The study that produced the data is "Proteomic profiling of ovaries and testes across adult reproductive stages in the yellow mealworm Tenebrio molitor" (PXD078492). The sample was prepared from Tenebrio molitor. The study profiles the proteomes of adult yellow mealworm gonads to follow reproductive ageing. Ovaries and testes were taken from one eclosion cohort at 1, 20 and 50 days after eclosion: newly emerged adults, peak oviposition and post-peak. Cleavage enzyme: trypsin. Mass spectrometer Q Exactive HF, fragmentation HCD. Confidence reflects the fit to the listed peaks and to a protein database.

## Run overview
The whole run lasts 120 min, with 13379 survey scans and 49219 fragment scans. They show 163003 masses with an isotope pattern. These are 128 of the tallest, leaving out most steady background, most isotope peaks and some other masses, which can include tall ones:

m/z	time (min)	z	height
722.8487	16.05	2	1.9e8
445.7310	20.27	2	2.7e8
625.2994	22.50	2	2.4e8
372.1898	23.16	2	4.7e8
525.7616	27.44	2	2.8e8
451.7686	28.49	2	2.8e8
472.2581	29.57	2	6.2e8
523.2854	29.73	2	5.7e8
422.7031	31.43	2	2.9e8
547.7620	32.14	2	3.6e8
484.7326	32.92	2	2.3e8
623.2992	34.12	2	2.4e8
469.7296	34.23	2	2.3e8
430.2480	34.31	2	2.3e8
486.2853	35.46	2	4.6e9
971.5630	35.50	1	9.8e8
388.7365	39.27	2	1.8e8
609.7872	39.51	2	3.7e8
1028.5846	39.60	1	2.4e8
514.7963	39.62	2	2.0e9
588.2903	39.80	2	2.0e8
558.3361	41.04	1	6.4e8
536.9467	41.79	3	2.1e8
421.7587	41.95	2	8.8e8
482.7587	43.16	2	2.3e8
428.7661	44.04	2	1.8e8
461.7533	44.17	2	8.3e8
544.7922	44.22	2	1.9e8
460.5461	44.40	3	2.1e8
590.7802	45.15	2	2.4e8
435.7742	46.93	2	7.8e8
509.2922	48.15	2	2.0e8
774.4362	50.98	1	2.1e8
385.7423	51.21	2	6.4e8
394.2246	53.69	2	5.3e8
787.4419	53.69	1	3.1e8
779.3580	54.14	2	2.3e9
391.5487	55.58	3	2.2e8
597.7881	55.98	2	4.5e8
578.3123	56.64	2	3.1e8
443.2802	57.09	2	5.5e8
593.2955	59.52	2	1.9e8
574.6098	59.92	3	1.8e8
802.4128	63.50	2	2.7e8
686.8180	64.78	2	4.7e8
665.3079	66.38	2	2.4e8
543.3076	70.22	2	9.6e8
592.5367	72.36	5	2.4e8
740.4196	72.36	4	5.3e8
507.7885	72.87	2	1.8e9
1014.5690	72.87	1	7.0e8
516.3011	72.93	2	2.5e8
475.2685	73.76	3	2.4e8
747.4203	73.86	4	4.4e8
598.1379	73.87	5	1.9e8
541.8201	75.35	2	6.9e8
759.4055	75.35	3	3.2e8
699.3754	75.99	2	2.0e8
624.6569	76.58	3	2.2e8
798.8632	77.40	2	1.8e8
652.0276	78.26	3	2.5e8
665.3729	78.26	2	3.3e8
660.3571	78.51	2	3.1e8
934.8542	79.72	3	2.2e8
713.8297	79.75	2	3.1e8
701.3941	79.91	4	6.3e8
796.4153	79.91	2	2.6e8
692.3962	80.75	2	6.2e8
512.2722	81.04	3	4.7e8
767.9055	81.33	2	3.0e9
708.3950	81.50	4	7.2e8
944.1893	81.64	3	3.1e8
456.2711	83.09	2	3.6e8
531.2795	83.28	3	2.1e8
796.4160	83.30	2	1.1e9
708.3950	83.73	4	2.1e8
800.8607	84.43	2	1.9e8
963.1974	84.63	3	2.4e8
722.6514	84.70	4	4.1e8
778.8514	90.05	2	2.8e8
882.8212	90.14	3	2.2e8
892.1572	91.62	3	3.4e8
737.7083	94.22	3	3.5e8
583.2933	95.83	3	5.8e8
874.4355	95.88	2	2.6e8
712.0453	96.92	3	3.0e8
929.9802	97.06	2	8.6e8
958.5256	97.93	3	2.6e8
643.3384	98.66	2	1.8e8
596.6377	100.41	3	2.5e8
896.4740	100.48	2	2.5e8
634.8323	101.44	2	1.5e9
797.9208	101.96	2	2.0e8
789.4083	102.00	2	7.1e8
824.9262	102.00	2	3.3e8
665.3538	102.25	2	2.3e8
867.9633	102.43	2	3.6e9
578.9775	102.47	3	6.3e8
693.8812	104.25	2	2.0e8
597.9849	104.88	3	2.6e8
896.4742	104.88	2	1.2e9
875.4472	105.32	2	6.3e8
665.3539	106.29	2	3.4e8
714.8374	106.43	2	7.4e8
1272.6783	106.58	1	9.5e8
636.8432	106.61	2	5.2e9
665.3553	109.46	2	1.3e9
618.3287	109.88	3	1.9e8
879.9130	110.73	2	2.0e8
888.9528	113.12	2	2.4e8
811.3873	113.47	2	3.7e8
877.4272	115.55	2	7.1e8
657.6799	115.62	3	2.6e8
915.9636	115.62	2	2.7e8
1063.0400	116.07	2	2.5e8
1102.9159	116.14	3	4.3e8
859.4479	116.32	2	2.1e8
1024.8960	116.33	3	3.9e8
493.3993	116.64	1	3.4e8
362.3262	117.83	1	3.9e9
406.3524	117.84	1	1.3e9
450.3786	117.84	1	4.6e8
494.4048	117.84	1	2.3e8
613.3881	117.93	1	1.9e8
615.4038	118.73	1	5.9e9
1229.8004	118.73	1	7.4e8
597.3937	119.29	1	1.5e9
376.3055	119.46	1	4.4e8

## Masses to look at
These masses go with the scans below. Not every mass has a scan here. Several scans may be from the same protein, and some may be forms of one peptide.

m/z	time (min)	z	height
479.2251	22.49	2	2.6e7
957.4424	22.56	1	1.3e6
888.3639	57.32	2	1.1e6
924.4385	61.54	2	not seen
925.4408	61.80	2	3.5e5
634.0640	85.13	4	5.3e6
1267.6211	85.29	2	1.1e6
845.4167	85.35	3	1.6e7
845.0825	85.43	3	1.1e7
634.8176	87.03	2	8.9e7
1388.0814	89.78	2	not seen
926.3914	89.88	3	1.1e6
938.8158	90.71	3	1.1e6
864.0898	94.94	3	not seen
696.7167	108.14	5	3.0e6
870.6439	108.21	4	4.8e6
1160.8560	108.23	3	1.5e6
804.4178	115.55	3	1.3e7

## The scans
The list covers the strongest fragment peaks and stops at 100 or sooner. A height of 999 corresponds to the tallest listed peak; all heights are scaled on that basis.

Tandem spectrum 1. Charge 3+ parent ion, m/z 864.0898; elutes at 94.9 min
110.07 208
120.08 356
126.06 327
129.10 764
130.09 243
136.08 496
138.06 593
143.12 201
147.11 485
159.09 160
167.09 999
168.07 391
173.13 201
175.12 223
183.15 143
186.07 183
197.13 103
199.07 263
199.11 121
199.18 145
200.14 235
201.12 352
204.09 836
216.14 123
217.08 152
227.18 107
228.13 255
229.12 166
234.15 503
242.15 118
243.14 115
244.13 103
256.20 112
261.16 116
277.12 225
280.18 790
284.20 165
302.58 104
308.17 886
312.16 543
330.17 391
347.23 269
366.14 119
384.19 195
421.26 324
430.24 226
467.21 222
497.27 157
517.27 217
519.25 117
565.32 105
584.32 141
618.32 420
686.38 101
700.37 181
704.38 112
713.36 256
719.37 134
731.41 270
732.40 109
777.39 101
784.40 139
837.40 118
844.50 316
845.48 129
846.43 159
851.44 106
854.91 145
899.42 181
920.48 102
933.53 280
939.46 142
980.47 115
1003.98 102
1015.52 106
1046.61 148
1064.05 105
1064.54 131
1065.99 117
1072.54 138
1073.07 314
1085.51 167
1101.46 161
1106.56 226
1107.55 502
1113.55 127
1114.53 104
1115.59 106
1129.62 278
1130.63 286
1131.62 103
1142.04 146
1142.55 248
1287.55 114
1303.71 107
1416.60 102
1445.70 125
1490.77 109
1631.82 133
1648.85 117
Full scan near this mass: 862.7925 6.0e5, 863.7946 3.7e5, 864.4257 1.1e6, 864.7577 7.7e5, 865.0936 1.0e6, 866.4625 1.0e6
Putative peptide: H(+57.02)LIYEADSDADEQLTKDEILSK
Conf.: weak, 40%
Lower-ranked matches: (+57.02)-HLIYEADSDADEQLTKDEILSK (very weak, 35%); something else (very weak, 25%)
The doubt is over which residue is modified.
Ion assignments under the best match: {"imm(H)": 110.07, "y1-H2O": 129.10, "y1-NH3": 130.09, "imm(Y)": 136.08, "y1": 147.11, "a1": 167.09, "y2-H2O": 216.14, "y2": 234.15, "a2": 280.18, "b2": 308.17, "y3": 347.23, "b3": 421.26, "b4": 584.32, "y6-H2O": 686.38, "y6": 704.38, "b5": 713.36, "b6": 784.40, "y15-H2O^2": 837.40, "y15^2": 846.43, "b7": 899.42, "y8": 933.53, "y17^2": 939.46, "y18^2": 1003.98, "y9": 1046.61, "b18^2": 1065.99, "y19^2": 1085.51, "y20^2": 1142.04, "y20^2 13C": 1142.55, "b11": 1287.55, "y11": 1303.71, "b12": 1416.60}

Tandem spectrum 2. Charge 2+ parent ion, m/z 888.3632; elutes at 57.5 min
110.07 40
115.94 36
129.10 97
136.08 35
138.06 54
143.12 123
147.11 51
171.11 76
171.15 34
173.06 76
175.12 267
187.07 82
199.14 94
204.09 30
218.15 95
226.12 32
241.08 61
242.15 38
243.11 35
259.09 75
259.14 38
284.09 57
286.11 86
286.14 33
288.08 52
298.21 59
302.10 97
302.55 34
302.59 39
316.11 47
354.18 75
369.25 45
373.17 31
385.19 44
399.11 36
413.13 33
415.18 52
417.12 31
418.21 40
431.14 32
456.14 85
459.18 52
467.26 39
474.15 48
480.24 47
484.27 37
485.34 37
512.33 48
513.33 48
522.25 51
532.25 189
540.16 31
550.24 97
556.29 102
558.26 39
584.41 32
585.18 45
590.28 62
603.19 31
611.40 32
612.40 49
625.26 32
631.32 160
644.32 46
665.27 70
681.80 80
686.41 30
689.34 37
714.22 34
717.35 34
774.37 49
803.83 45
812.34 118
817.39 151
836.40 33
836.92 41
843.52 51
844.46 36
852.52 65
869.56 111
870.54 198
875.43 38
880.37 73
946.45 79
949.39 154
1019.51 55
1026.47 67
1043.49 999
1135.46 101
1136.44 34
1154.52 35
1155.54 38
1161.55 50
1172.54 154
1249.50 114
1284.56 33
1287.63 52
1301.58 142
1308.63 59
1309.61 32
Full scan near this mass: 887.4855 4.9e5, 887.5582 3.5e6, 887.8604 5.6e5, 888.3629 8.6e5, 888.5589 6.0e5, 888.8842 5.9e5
Putative peptide: GDDGEEEPEWVNNER via the M+1 peak
Conf.: very strong, 99%
Ion assignments: {"b2": 173.06, "y1": 175.12, "int DGE-H2O": 284.09, "b3": 288.08, "int DGE": 302.10, "int GEE": 316.11, "int DDGE": 417.12, "int DGEE": 431.14, "b5-H2O": 456.14, "b5": 474.15, "y8^2": 522.25, "y4": 532.25, "b6-H2O": 585.18, "b6": 603.19, "y5": 631.32, "b7-H2O": 714.22, "y6": 817.39, "y8-NH3": 1026.47, "y8": 1043.49, "y9-H2O": 1154.52, "y9": 1172.54, "y10-NH3": 1284.56, "y10": 1301.58}

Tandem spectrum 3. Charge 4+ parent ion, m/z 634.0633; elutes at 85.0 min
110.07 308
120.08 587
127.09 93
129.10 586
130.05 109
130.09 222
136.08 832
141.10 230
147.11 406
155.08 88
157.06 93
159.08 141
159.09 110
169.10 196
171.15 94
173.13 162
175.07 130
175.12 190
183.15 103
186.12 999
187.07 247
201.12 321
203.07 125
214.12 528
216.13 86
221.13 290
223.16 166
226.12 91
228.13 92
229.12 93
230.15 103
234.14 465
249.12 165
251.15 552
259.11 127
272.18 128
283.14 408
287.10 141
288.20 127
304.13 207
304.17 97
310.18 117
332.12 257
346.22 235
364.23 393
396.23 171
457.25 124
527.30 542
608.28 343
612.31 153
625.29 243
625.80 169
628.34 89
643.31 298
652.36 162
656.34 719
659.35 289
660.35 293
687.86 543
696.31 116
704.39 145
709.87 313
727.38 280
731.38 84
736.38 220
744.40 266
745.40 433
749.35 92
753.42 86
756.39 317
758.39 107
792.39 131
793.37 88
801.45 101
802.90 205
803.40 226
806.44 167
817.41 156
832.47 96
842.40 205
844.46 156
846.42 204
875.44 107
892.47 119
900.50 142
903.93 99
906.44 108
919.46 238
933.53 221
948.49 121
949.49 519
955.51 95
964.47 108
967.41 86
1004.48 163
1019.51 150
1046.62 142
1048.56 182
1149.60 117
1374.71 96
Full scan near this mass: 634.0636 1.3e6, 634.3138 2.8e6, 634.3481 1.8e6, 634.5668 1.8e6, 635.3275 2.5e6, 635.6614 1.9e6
Putative peptide: HLIYEADSDADEQLTKDEILSK
Conf.: very strong, 99%
Ion assignments: {"imm(H)": 110.07, "y1-H2O": 129.10, "y1-NH3": 130.09, "imm(Y)": 136.08, "y1": 147.11, "y2-H2O": 216.13, "a2": 223.16, "y2": 234.14, "b2": 251.15, "b3-H2O": 346.22, "b3": 364.23, "b4": 527.30, "y11^2": 652.36, "b5": 656.34, "y6": 704.39, "y12^2": 709.87, "b6": 727.38, "y13-H2O^2": 736.38, "y13^2": 745.40, "y14^2": 802.90, "y14^2 13C": 803.40, "y7": 832.47, "b7": 842.40, "y15^2": 846.42, "y16^2": 903.93, "b16-H2O^2": 906.44, "y8": 933.53, "y9": 1046.62}

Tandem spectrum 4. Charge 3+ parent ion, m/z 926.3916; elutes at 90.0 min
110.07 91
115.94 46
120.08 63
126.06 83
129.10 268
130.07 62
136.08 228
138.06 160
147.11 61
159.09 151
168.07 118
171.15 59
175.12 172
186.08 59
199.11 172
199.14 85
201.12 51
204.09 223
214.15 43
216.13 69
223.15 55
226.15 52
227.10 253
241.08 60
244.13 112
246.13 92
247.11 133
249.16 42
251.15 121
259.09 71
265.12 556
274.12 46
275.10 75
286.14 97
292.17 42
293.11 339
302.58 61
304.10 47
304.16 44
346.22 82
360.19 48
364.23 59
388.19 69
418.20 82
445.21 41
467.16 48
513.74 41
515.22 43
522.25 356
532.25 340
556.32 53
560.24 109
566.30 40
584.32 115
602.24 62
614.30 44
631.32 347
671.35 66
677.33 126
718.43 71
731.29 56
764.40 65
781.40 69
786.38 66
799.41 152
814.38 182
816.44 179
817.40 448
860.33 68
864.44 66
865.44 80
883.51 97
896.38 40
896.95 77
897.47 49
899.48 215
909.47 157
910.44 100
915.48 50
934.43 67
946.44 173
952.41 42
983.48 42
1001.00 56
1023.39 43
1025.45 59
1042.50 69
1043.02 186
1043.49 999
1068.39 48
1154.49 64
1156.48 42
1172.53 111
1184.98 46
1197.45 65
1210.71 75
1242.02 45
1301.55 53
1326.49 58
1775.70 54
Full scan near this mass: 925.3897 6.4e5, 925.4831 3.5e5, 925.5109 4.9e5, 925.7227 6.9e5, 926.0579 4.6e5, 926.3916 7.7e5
Putative peptide: EYIGDMYKGDDGEEEPEWVNNER via the M+3 peak
Conf.: very strong, 99%
Ion assignments: {"imm(Y)": 136.08, "imm(W)": 159.09, "y1": 175.12, "int EP-CO": 199.11, "int EP": 227.10, "int EE-H2O": 241.08, "int EE": 259.09, "a2": 265.12, "b2-H2O": 275.10, "int IGD": 286.14, "int YK": 292.17, "b2": 293.11, "int GDM": 304.10, "y2": 304.16, "b3-H2O": 388.19, "y3": 418.20, "b4-H2O": 445.21, "int GDMY": 467.16, "y8-NH3^2": 513.74, "y4-NH3": 515.22, "y8^2": 522.25, "y4": 532.25, "b5-H2O": 560.24, "y5": 631.32, "y6": 817.40, "y7": 946.44, "y8": 1043.49, "b10-H2O": 1154.49, "y19^2": 1156.48, "y9": 1172.53, "y20^2": 1184.98}

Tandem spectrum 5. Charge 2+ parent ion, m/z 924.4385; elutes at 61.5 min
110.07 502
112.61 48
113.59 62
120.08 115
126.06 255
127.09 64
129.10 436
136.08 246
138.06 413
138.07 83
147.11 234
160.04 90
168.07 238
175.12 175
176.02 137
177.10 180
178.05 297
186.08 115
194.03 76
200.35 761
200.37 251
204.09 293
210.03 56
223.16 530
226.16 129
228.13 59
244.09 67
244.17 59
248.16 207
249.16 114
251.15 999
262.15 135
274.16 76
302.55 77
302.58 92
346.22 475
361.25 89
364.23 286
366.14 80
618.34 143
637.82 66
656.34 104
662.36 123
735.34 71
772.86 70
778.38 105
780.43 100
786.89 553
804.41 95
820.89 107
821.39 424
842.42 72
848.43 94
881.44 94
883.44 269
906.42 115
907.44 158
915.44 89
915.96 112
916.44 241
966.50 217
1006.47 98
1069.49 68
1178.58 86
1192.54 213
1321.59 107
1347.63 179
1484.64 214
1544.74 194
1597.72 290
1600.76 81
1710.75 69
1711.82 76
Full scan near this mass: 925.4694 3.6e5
Against scan 3, the neutral mass is about 685.36 Da lighter. Recurring here: that scan's b2, b3, b5, b7 and y1. Shifted by that mass: that scan's y8 to 248.16 (y2 here).
Putative peptide: HLIYEADSDADEQLTK
Conf.: very strong, 99%
Ion assignments: {"imm(H)": 110.07, "y1-H2O": 129.10, "imm(Y)": 136.08, "y1": 147.11, "a2": 223.16, "y2": 248.16, "b2": 251.15, "b3-H2O": 346.22, "y3": 361.25, "b3": 364.23, "y5": 618.34, "b5": 656.34, "y7": 804.41, "b7": 842.42, "prec-H2O^2": 915.44, "y9": 1006.47, "y11": 1192.54, "y12": 1321.59, "y13": 1484.64, "y14": 1597.72}

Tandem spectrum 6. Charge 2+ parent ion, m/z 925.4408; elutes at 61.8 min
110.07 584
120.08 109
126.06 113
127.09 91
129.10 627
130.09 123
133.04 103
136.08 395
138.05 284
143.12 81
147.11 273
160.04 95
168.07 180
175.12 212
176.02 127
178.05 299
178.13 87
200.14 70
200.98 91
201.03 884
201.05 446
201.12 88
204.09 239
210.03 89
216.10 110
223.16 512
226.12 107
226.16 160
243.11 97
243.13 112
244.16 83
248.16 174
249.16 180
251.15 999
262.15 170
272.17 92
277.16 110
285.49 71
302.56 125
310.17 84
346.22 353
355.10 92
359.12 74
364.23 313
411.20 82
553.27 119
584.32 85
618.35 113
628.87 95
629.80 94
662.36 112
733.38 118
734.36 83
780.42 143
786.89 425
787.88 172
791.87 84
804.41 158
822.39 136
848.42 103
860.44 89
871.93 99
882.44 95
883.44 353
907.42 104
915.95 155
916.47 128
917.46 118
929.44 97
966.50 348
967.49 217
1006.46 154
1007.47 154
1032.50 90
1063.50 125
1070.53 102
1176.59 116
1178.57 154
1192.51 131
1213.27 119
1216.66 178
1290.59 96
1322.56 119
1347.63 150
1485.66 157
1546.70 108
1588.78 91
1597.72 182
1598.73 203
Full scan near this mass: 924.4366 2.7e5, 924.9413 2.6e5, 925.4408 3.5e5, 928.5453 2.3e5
Putative peptide: HLIYEADSDADEQLTK via the M+2 peak
Conf.: very strong, 99%
Ion assignments: {"imm(H)": 110.07, "y1-H2O": 129.10, "y1-NH3": 130.09, "imm(Y)": 136.08, "y1": 147.11, "a2": 223.16, "y2": 248.16, "b2": 251.15, "b3-H2O": 346.22, "b3": 364.23, "y5": 618.35, "y7": 804.41, "b8": 929.44, "y9": 1006.46, "y9 13C": 1007.47, "y14": 1597.72, "y14 13C": 1598.73}

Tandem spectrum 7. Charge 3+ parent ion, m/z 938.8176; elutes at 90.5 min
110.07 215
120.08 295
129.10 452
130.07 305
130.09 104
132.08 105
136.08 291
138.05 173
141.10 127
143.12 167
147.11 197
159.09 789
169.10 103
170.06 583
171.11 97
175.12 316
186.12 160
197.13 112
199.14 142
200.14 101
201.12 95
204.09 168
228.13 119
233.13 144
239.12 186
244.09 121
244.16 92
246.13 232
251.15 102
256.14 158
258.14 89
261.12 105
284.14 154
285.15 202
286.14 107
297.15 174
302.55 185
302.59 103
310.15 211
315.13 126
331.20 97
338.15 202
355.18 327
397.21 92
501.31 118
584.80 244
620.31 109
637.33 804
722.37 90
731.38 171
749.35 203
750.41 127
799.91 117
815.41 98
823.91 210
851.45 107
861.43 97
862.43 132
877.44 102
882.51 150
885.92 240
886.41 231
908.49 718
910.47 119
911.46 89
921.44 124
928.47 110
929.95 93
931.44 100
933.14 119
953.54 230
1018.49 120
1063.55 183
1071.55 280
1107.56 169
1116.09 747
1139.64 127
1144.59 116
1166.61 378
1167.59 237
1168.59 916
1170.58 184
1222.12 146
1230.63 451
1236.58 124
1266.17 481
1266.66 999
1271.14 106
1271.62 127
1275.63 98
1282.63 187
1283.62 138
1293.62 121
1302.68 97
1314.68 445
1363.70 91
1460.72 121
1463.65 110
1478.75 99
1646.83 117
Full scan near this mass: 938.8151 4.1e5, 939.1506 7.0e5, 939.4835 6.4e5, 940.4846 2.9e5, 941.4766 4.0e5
Putative peptide: none found

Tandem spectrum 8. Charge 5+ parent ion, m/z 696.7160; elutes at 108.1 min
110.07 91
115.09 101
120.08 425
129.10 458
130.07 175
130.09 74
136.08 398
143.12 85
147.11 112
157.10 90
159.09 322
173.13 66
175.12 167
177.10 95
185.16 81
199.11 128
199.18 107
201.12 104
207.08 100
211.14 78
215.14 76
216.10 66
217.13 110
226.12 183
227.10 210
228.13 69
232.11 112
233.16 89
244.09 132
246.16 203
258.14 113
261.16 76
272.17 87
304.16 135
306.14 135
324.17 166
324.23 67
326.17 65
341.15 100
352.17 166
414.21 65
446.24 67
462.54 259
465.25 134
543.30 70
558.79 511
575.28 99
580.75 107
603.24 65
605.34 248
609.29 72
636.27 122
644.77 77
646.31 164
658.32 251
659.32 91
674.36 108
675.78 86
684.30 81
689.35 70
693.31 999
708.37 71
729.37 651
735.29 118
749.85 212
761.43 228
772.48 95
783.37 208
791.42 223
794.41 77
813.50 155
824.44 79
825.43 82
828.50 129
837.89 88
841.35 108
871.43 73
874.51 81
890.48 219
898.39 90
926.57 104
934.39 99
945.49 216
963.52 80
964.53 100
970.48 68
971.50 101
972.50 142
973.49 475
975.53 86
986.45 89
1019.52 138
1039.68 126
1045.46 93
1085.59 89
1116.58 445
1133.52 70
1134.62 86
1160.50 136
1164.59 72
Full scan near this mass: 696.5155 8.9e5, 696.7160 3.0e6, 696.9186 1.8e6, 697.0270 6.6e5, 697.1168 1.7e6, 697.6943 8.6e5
Putative peptide: DKDGDGFMDTEEVKNWILPQDFDHAEAEAR via the M+1 peak
Conf.: very strong, 99%
Ion assignments: {"imm(H)": 110.07, "imm(F)": 120.08, "imm(W)": 159.09, "y1": 175.12, "b2-H2O": 226.12, "b2-NH3": 227.10, "y2": 246.16, "int ILP": 324.23, "b3-H2O": 341.15, "int NWI": 414.21, "y4": 446.24, "y12^3": 462.54, "y5": 575.28, "y10^2": 580.75, "int PQDFD": 603.24, "y11-NH3^2": 636.27, "y6": 646.31, "y12-H2O^2": 684.30, "y12^2": 693.31, "y13^2": 749.85, "y7": 783.37, "b15^2": 841.35, "b16^2": 934.39, "y9": 1045.46, "y10": 1160.50}

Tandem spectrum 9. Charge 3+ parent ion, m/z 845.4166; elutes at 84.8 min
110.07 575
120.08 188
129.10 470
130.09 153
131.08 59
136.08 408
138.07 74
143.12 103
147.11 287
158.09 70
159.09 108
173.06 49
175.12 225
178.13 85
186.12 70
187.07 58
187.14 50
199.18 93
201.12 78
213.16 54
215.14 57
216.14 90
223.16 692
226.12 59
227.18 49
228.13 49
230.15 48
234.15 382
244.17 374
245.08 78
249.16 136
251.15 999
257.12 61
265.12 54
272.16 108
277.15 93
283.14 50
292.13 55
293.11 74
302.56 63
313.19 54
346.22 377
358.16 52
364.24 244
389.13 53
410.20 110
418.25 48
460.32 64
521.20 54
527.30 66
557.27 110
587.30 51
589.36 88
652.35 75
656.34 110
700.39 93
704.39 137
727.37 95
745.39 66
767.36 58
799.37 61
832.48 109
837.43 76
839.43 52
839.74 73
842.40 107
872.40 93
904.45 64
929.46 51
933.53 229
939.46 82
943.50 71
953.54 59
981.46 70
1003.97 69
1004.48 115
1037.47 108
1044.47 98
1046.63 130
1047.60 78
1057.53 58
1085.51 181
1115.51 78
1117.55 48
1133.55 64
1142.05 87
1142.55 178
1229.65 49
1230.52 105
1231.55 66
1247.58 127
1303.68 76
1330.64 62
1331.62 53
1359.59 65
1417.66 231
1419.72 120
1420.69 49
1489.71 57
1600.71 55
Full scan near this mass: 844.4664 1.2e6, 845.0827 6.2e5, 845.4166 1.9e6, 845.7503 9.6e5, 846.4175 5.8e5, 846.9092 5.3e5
Putative peptide: HLIYEADSDADEQLTKDEILSK via the M+1 peak
Conf.: very strong, 99%
Ion assignments: {"imm(H)": 110.07, "y1-H2O": 129.10, "y1-NH3": 130.09, "imm(Y)": 136.08, "y1": 147.11, "int AD": 187.07, "int LT-CO": 187.14, "int LI-CO": 199.18, "int LS": 201.12, "int LT": 215.14, "y2-H2O": 216.14, "a2": 223.16, "int LI": 227.18, "int TK": 230.15, "y2": 234.15, "int DE": 245.08, "int IY-CO": 249.16, "b2": 251.15, "int YE-CO": 265.12, "int IY": 277.15, "int YE": 293.11, "b3-H2O": 346.22, "int DEI": 358.16, "b3": 364.24, "int ADSD": 389.13, "y4": 460.32, "b4": 527.30, "y5": 589.36, "y11^2": 652.35, "b5": 656.34, "y6": 704.39, "b6": 727.37, "y13^2": 745.39, "y7": 832.48, "b7": 842.40, "y8": 933.53, "y17^2": 939.46, "y18^2": 1003.97, "y18^2 13C": 1004.48, "b18^2": 1037.47, "b9": 1044.47, "y19^2": 1085.51, "b10": 1115.51, "y20-NH3^2": 1133.55, "y20^2": 1142.05, "y20^2 13C": 1142.55, "b11": 1230.52, "b12": 1359.59, "b14": 1600.71}

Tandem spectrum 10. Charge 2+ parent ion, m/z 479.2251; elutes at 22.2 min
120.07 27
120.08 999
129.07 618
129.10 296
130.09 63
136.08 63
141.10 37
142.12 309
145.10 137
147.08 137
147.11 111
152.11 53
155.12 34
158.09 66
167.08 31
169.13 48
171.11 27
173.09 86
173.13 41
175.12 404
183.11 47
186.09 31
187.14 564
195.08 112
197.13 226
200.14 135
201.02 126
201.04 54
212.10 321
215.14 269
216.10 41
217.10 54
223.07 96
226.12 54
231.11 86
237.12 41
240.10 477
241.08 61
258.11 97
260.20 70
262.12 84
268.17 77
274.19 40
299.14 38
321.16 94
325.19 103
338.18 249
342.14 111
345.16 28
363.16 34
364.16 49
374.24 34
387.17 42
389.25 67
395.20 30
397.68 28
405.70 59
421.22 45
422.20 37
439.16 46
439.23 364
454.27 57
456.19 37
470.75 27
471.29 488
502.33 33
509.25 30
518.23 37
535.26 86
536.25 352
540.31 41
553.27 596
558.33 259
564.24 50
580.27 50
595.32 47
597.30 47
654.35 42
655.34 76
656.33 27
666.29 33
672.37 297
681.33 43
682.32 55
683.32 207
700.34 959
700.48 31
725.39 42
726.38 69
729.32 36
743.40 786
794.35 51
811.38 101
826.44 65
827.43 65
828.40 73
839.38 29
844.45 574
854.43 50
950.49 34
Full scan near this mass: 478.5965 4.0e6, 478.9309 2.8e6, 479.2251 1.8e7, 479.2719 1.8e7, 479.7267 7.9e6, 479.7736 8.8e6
Putative peptide: EQFNTYR
Conf.: very strong, 99%
Ion assignments: {"imm(F)": 120.08, "imm(Y)": 136.08, "y1-NH3": 158.09, "y1": 175.12, "b2-H2O": 240.10, "b2-NH3": 241.08, "b2": 258.11, "y2-NH3": 321.16, "y2": 338.18, "int FNT-H2O": 345.16, "int FNT": 363.16, "b3-H2O": 387.17, "y6-H2O^2": 405.70, "y3-H2O": 421.22, "y3-NH3": 422.20, "y3": 439.23, "y4-H2O": 535.26, "y4-NH3": 536.25, "y4": 553.27, "y5-H2O": 682.32, "y5-NH3": 683.32, "y5": 700.34, "y6-NH3": 811.38, "y6": 828.40}

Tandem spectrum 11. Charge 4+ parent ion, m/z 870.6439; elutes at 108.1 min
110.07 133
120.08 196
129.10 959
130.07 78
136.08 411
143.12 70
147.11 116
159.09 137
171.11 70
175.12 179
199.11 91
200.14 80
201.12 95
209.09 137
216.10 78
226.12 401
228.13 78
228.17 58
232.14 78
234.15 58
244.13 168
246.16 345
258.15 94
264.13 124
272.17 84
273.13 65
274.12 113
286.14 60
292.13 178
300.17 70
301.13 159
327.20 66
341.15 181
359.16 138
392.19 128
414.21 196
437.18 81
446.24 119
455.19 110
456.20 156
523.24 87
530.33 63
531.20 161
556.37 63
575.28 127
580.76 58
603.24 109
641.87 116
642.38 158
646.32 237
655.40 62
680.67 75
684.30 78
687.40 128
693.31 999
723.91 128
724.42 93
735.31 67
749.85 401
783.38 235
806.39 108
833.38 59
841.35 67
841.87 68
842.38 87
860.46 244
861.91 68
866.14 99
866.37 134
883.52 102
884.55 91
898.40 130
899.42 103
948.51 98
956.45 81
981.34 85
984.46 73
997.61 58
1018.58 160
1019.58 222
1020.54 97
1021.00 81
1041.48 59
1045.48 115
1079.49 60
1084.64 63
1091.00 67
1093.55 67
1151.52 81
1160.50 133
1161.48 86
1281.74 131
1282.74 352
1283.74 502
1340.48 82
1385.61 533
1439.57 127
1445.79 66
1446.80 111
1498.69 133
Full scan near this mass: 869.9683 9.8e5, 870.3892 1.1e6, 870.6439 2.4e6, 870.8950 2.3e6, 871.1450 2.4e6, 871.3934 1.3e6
Putative peptide: DKDGDGFMDTEEVKNWILPQDFDHAEAEAR via the M+1 peak
Conf.: very strong, 99%
Ion assignments: {"imm(H)": 110.07, "imm(F)": 120.08, "imm(W)": 159.09, "y1": 175.12, "b2-H2O": 226.12, "int VK": 228.17, "b2": 244.13, "y2": 246.16, "int WI-CO": 272.17, "int NW-CO": 273.13, "int WI": 300.17, "int NW": 301.13, "b3-H2O": 341.15, "b3": 359.16, "y7^2": 392.19, "int NWI": 414.21, "y4": 446.24, "y9^2": 523.24, "b5": 531.20, "y5": 575.28, "y10^2": 580.76, "int PQDFD": 603.24, "y6": 646.32, "y17^3": 680.67, "y12-H2O^2": 684.30, "y12^2": 693.31, "y13^2": 749.85, "y7": 783.38, "y14^2": 806.39, "b15^2": 841.35, "prec-NH3^4": 866.14, "y8": 898.40, "y15^2": 899.42, "y16^2": 956.45, "y9": 1045.48, "b20-NH3^2": 1151.52, "y10": 1160.50, "b12": 1340.48, "y12": 1385.61, "b13": 1439.57, "y13": 1498.69}

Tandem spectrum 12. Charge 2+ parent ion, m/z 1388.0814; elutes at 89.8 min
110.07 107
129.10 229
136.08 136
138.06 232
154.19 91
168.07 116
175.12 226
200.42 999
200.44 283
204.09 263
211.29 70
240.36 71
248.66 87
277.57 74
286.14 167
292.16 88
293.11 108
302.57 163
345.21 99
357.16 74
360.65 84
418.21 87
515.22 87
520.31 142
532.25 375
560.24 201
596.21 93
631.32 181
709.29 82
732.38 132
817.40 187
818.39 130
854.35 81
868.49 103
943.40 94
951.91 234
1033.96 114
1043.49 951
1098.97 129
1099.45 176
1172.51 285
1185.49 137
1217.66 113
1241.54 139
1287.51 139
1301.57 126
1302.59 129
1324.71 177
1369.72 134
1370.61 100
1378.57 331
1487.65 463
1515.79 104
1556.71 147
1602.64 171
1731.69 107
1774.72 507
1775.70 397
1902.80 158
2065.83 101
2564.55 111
Putative peptide: EYIGDMYKGDDGEEEPEWVNNER via the M+1 peak
Conf.: very strong, 99%
Ion assignments: {"imm(Y)": 136.08, "y1": 175.12, "int IGD": 286.14, "int YK": 292.16, "b2": 293.11, "y3": 418.21, "y4-NH3": 515.22, "y4": 532.25, "b5-H2O": 560.24, "y5": 631.32, "b6": 709.29, "y6": 817.40, "b7-H2O": 854.35, "y16-NH3^2": 943.40, "y16^2": 951.91, "y8": 1043.49, "y18^2": 1098.97, "b10": 1172.51, "y21^2": 1241.54, "b11": 1287.51, "y10": 1301.57, "prec-H2O^2": 1378.57, "y12": 1487.65, "b14": 1602.64, "b15": 1731.69, "y15": 1774.72, "y16": 1902.80, "y17": 2065.83}

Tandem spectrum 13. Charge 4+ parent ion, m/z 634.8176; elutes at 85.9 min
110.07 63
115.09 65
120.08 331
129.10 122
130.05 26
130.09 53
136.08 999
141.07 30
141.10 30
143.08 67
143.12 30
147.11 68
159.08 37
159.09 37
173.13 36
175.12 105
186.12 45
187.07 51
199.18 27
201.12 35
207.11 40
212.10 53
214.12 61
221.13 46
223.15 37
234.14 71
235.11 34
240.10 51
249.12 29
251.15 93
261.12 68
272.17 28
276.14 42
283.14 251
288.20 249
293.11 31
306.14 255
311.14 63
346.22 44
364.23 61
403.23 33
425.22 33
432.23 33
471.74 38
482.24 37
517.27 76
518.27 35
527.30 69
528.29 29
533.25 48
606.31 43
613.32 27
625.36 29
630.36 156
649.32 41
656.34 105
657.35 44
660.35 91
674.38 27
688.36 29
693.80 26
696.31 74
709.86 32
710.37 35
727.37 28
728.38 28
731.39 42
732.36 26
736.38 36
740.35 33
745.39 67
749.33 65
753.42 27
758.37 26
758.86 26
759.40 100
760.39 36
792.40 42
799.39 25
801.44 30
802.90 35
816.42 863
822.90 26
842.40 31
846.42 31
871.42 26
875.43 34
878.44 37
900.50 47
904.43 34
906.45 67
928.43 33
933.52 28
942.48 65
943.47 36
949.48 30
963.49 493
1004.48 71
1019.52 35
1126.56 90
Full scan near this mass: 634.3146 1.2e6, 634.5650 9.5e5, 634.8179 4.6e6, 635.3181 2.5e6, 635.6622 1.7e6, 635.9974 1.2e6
Putative peptide: HLIYEADSDADEQLTKDEILSK via the M+3 peak
Conf.: very strong, 98%
Ion assignments: {"imm(H)": 110.07, "y1-H2O": 129.10, "y1-NH3": 130.09, "imm(Y)": 136.08, "y1": 147.11, "a2": 223.15, "y2": 234.14, "b2": 251.15, "b3-H2O": 346.22, "b3": 364.23, "b4": 527.30, "b5": 656.34, "y12^2": 709.86, "b6": 727.37, "b6 13C": 728.38, "y13-H2O^2": 736.38, "y13^2": 745.39, "y21^3": 799.39, "y14^2": 802.90, "b7": 842.40, "y15^2": 846.42, "y8": 933.52}

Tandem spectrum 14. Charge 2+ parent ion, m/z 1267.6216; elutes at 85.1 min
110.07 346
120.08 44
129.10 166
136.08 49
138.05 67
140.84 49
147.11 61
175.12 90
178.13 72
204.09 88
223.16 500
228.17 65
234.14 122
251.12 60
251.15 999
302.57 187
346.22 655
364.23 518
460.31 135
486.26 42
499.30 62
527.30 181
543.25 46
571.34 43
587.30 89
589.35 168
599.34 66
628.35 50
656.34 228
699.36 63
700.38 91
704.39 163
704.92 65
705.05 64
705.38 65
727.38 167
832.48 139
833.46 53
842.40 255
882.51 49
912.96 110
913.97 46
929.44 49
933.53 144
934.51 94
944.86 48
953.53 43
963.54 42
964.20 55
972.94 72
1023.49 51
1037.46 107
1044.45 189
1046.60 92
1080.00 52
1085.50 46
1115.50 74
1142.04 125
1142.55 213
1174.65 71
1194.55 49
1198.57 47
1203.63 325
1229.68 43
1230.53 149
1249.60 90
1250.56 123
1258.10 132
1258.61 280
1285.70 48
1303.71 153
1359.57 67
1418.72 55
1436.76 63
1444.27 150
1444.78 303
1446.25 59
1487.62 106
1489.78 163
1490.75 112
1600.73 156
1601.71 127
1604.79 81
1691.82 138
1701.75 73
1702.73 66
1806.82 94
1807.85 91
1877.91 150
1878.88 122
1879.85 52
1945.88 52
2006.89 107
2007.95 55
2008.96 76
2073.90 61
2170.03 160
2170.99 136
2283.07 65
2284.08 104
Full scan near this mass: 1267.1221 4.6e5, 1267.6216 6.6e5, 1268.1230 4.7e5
Putative peptide: HLIYEADSDADEQLTKDEILSK via the M+1 peak
Conf.: very strong, 99%
Ion assignments: {"imm(H)": 110.07, "y1-H2O": 129.10, "imm(Y)": 136.08, "y1": 147.11, "a2": 223.16, "y2": 234.14, "b2": 251.15, "b3-H2O": 346.22, "b3": 364.23, "y4": 460.31, "int KDEI": 486.26, "a4": 499.30, "b4": 527.30, "y5-H2O": 571.34, "y5": 589.35, "a5": 628.35, "b5": 656.34, "y6": 704.39, "b6": 727.38, "y7": 832.48, "b7": 842.40, "b8": 929.44, "y8": 933.53, "b17^2": 972.94, "b18^2": 1037.46, "b9": 1044.45, "y9": 1046.60, "y19^2": 1085.50, "b10": 1115.50, "y20^2": 1142.04, "y10": 1174.65, "y21^2": 1198.57, "b11": 1230.53, "prec-H2O^2": 1258.10, "prec-NH3^2": 1258.61, "y11-H2O": 1285.70, "y11": 1303.71, "b12": 1359.57, "y12": 1418.72, "b13": 1487.62, "y13": 1489.78, "b14": 1600.73, "y14": 1604.79, "y15": 1691.82, "b15": 1701.75, "y17": 1877.91, "b18": 2073.90, "y19": 2170.03, "y20": 2283.07, "y20 13C": 2284.08}

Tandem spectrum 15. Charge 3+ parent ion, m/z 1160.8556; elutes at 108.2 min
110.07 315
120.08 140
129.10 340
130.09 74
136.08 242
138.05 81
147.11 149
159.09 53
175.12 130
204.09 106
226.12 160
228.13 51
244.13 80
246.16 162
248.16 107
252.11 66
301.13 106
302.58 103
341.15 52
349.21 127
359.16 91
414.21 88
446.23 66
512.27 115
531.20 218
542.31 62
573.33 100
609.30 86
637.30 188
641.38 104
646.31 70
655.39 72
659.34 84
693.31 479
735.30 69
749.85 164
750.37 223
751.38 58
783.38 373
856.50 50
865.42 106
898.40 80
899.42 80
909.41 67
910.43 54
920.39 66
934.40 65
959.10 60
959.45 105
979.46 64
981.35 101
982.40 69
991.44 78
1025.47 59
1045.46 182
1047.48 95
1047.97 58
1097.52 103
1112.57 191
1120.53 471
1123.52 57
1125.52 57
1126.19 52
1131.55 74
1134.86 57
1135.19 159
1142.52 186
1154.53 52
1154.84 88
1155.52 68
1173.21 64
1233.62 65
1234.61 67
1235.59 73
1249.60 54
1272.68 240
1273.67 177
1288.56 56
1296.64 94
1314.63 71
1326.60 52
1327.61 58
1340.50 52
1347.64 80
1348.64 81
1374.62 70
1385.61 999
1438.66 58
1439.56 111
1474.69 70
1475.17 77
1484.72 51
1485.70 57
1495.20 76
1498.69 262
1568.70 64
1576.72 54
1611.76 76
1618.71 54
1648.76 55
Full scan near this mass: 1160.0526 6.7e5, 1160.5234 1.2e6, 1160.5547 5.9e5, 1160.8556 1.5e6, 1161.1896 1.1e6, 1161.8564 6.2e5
Putative peptide: DKDGDGFMDTEEVKNWILPQDFDHAEAEAR via the M+2 peak
Conf.: strong, 95%
Ion assignments: {"imm(H)": 110.07, "imm(F)": 120.08, "imm(W)": 159.09, "y1": 175.12, "b2-H2O": 226.12, "b2": 244.13, "y2": 246.16, "int NW": 301.13, "b3-H2O": 341.15, "b3": 359.16, "int NWI": 414.21, "y4": 446.23, "b5": 531.20, "int KNWI": 542.31, "y6": 646.31, "y12^2": 693.31, "b7": 735.30, "y13^2": 749.85, "y7": 783.38, "y8": 898.40, "y15^2": 899.42, "b16^2": 934.40, "b9": 981.35, "y9": 1045.46, "b18^2": 1047.48, "y21^2": 1249.60, "y11": 1288.56, "b12": 1340.50, "y12": 1385.61, "b13": 1439.56, "y25^2": 1474.69, "y13": 1498.69, "y14": 1611.76}

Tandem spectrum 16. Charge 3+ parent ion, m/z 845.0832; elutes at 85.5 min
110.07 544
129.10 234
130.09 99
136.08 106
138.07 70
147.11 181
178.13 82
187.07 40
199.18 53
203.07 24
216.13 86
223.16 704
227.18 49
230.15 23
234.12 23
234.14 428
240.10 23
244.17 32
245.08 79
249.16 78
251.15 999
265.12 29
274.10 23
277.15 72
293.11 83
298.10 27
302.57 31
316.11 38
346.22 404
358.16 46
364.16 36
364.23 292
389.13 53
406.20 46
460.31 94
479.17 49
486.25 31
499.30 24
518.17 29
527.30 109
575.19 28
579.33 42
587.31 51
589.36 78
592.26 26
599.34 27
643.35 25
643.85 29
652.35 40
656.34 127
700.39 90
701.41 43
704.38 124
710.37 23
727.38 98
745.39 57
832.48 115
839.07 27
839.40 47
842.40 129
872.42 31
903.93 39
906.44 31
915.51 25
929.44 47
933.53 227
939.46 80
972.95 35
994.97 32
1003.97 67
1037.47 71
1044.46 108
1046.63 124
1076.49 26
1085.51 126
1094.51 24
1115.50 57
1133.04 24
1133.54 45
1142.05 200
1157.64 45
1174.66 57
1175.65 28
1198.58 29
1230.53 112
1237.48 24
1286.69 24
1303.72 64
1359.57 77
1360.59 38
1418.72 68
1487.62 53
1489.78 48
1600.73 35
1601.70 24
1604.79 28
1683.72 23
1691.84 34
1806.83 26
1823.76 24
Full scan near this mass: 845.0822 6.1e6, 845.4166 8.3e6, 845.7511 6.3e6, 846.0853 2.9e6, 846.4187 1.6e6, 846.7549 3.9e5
The same neutral mass as scan 3, in a different charge state and at about the same time. Shared peaks include scan 3's y1, y2, y6, y7, y8, y11^2, y13^2 and y16^2.
Putative peptide: HLIYEADSDADEQLTKDEILSK
Conf.: very strong, 99%
Ion assignments: {"imm(H)": 110.07, "y1-H2O": 129.10, "y1-NH3": 130.09, "imm(Y)": 136.08, "y1": 147.11, "int AD": 187.07, "int LI-CO": 199.18, "int DS": 203.07, "y2-H2O": 216.13, "a2": 223.16, "int LI": 227.18, "int TK": 230.15, "y2": 234.14, "int DE": 245.08, "int IY-CO": 249.16, "b2": 251.15, "int YE-CO": 265.12, "int ADS": 274.10, "int IY": 277.15, "int YE": 293.11, "int EAD-H2O": 298.10, "int EAD": 316.11, "b3-H2O": 346.22, "int DEI": 358.16, "b3": 364.23, "int ADSD": 389.13, "int IYE": 406.20, "y4": 460.31, "int YEAD": 479.17, "int KDEI": 486.25, "a4": 499.30, "b4": 527.30, "y10-NH3^2": 579.33, "y5": 589.36, "y11-H2O^2": 643.35, "y11-NH3^2": 643.85, "y11^2": 652.35, "b5": 656.34, "y6": 704.38, "b6": 727.38, "y13^2": 745.39, "y7": 832.48, "prec-H2O^3": 839.07, "prec-NH3^3": 839.40, "b7": 842.40, "y16^2": 903.93, "y8-H2O": 915.51, "b8": 929.44, "y8": 933.53, "y17^2": 939.46, "b17^2": 972.95, "y18-H2O^2": 994.97, "y18^2": 1003.97, "b18^2": 1037.47, "b9": 1044.46, "y19-H2O^2": 1076.49, "y19^2": 1085.51, "b10": 1115.50, "y20-H2O^2": 1133.04, "y20-NH3^2": 1133.54, "y20^2": 1142.05, "y10-NH3": 1157.64, "y10": 1174.66, "y21^2": 1198.58, "b11": 1230.53, "y11-NH3": 1286.69, "y11": 1303.72, "b12": 1359.57, "y12": 1418.72, "b13": 1487.62, "y13": 1489.78, "y14": 1604.79, "y15": 1691.84}

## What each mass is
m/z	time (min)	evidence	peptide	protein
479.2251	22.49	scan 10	EQFNTYR	Reticulocalbin-3 (A0A8J6L2S1)
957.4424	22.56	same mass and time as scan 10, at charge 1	EQFNTYR	Reticulocalbin-3 (A0A8J6L2S1)
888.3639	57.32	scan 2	GDDGEEEPEWVNNER via the M+1 peak	Reticulocalbin-3 (A0A8J6L2S1)
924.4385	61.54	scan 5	HLIYEADSDADEQLTK	Reticulocalbin-3 (A0A8J6L2S1)
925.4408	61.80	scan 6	HLIYEADSDADEQLTK via the M+2 peak	Reticulocalbin-3 (A0A8J6L2S1)
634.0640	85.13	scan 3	HLIYEADSDADEQLTKDEILSK	Reticulocalbin-3 (A0A8J6L2S1)
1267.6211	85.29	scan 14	HLIYEADSDADEQLTKDEILSK via the M+1 peak	Reticulocalbin-3 (A0A8J6L2S1)
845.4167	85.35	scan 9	HLIYEADSDADEQLTKDEILSK via the M+1 peak	Reticulocalbin-3 (A0A8J6L2S1)
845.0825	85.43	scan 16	HLIYEADSDADEQLTKDEILSK	Reticulocalbin-3 (A0A8J6L2S1)
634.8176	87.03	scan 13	HLIYEADSDADEQLTKDEILSK via the M+3 peak	Reticulocalbin-3 (A0A8J6L2S1)
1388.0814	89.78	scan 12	EYIGDMYKGDDGEEEPEWVNNER via the M+1 peak	Reticulocalbin-3 (A0A8J6L2S1)
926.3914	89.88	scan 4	EYIGDMYKGDDGEEEPEWVNNER via the M+3 peak	Reticulocalbin-3 (A0A8J6L2S1)
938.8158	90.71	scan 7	unassigned	-
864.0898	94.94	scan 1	H(+57.02)LIYEADSDADEQLTKDEILSK (only a guess)	Reticulocalbin-3 (A0A8J6L2S1), if the peptide is right
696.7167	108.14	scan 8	DKDGDGFMDTEEVKNWILPQDFDHAEAEAR via the M+1 peak	Reticulocalbin-3 (A0A8J6L2S1)
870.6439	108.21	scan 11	DKDGDGFMDTEEVKNWILPQDFDHAEAEAR via the M+1 peak	Reticulocalbin-3 (A0A8J6L2S1)
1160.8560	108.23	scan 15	DKDGDGFMDTEEVKNWILPQDFDHAEAEAR via the M+2 peak	Reticulocalbin-3 (A0A8J6L2S1)
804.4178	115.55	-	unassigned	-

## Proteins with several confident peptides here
- Scans 2, 3, 4, 5, 6, 8, 9, 10, 11, 12, 13, 14, 15 and 16: 6 peptides of Reticulocalbin-3 (GEV33_013324, A0A8J6L2S1). These scans cover residues 291-372 of its 394 residues. Scan 1 may belong here too.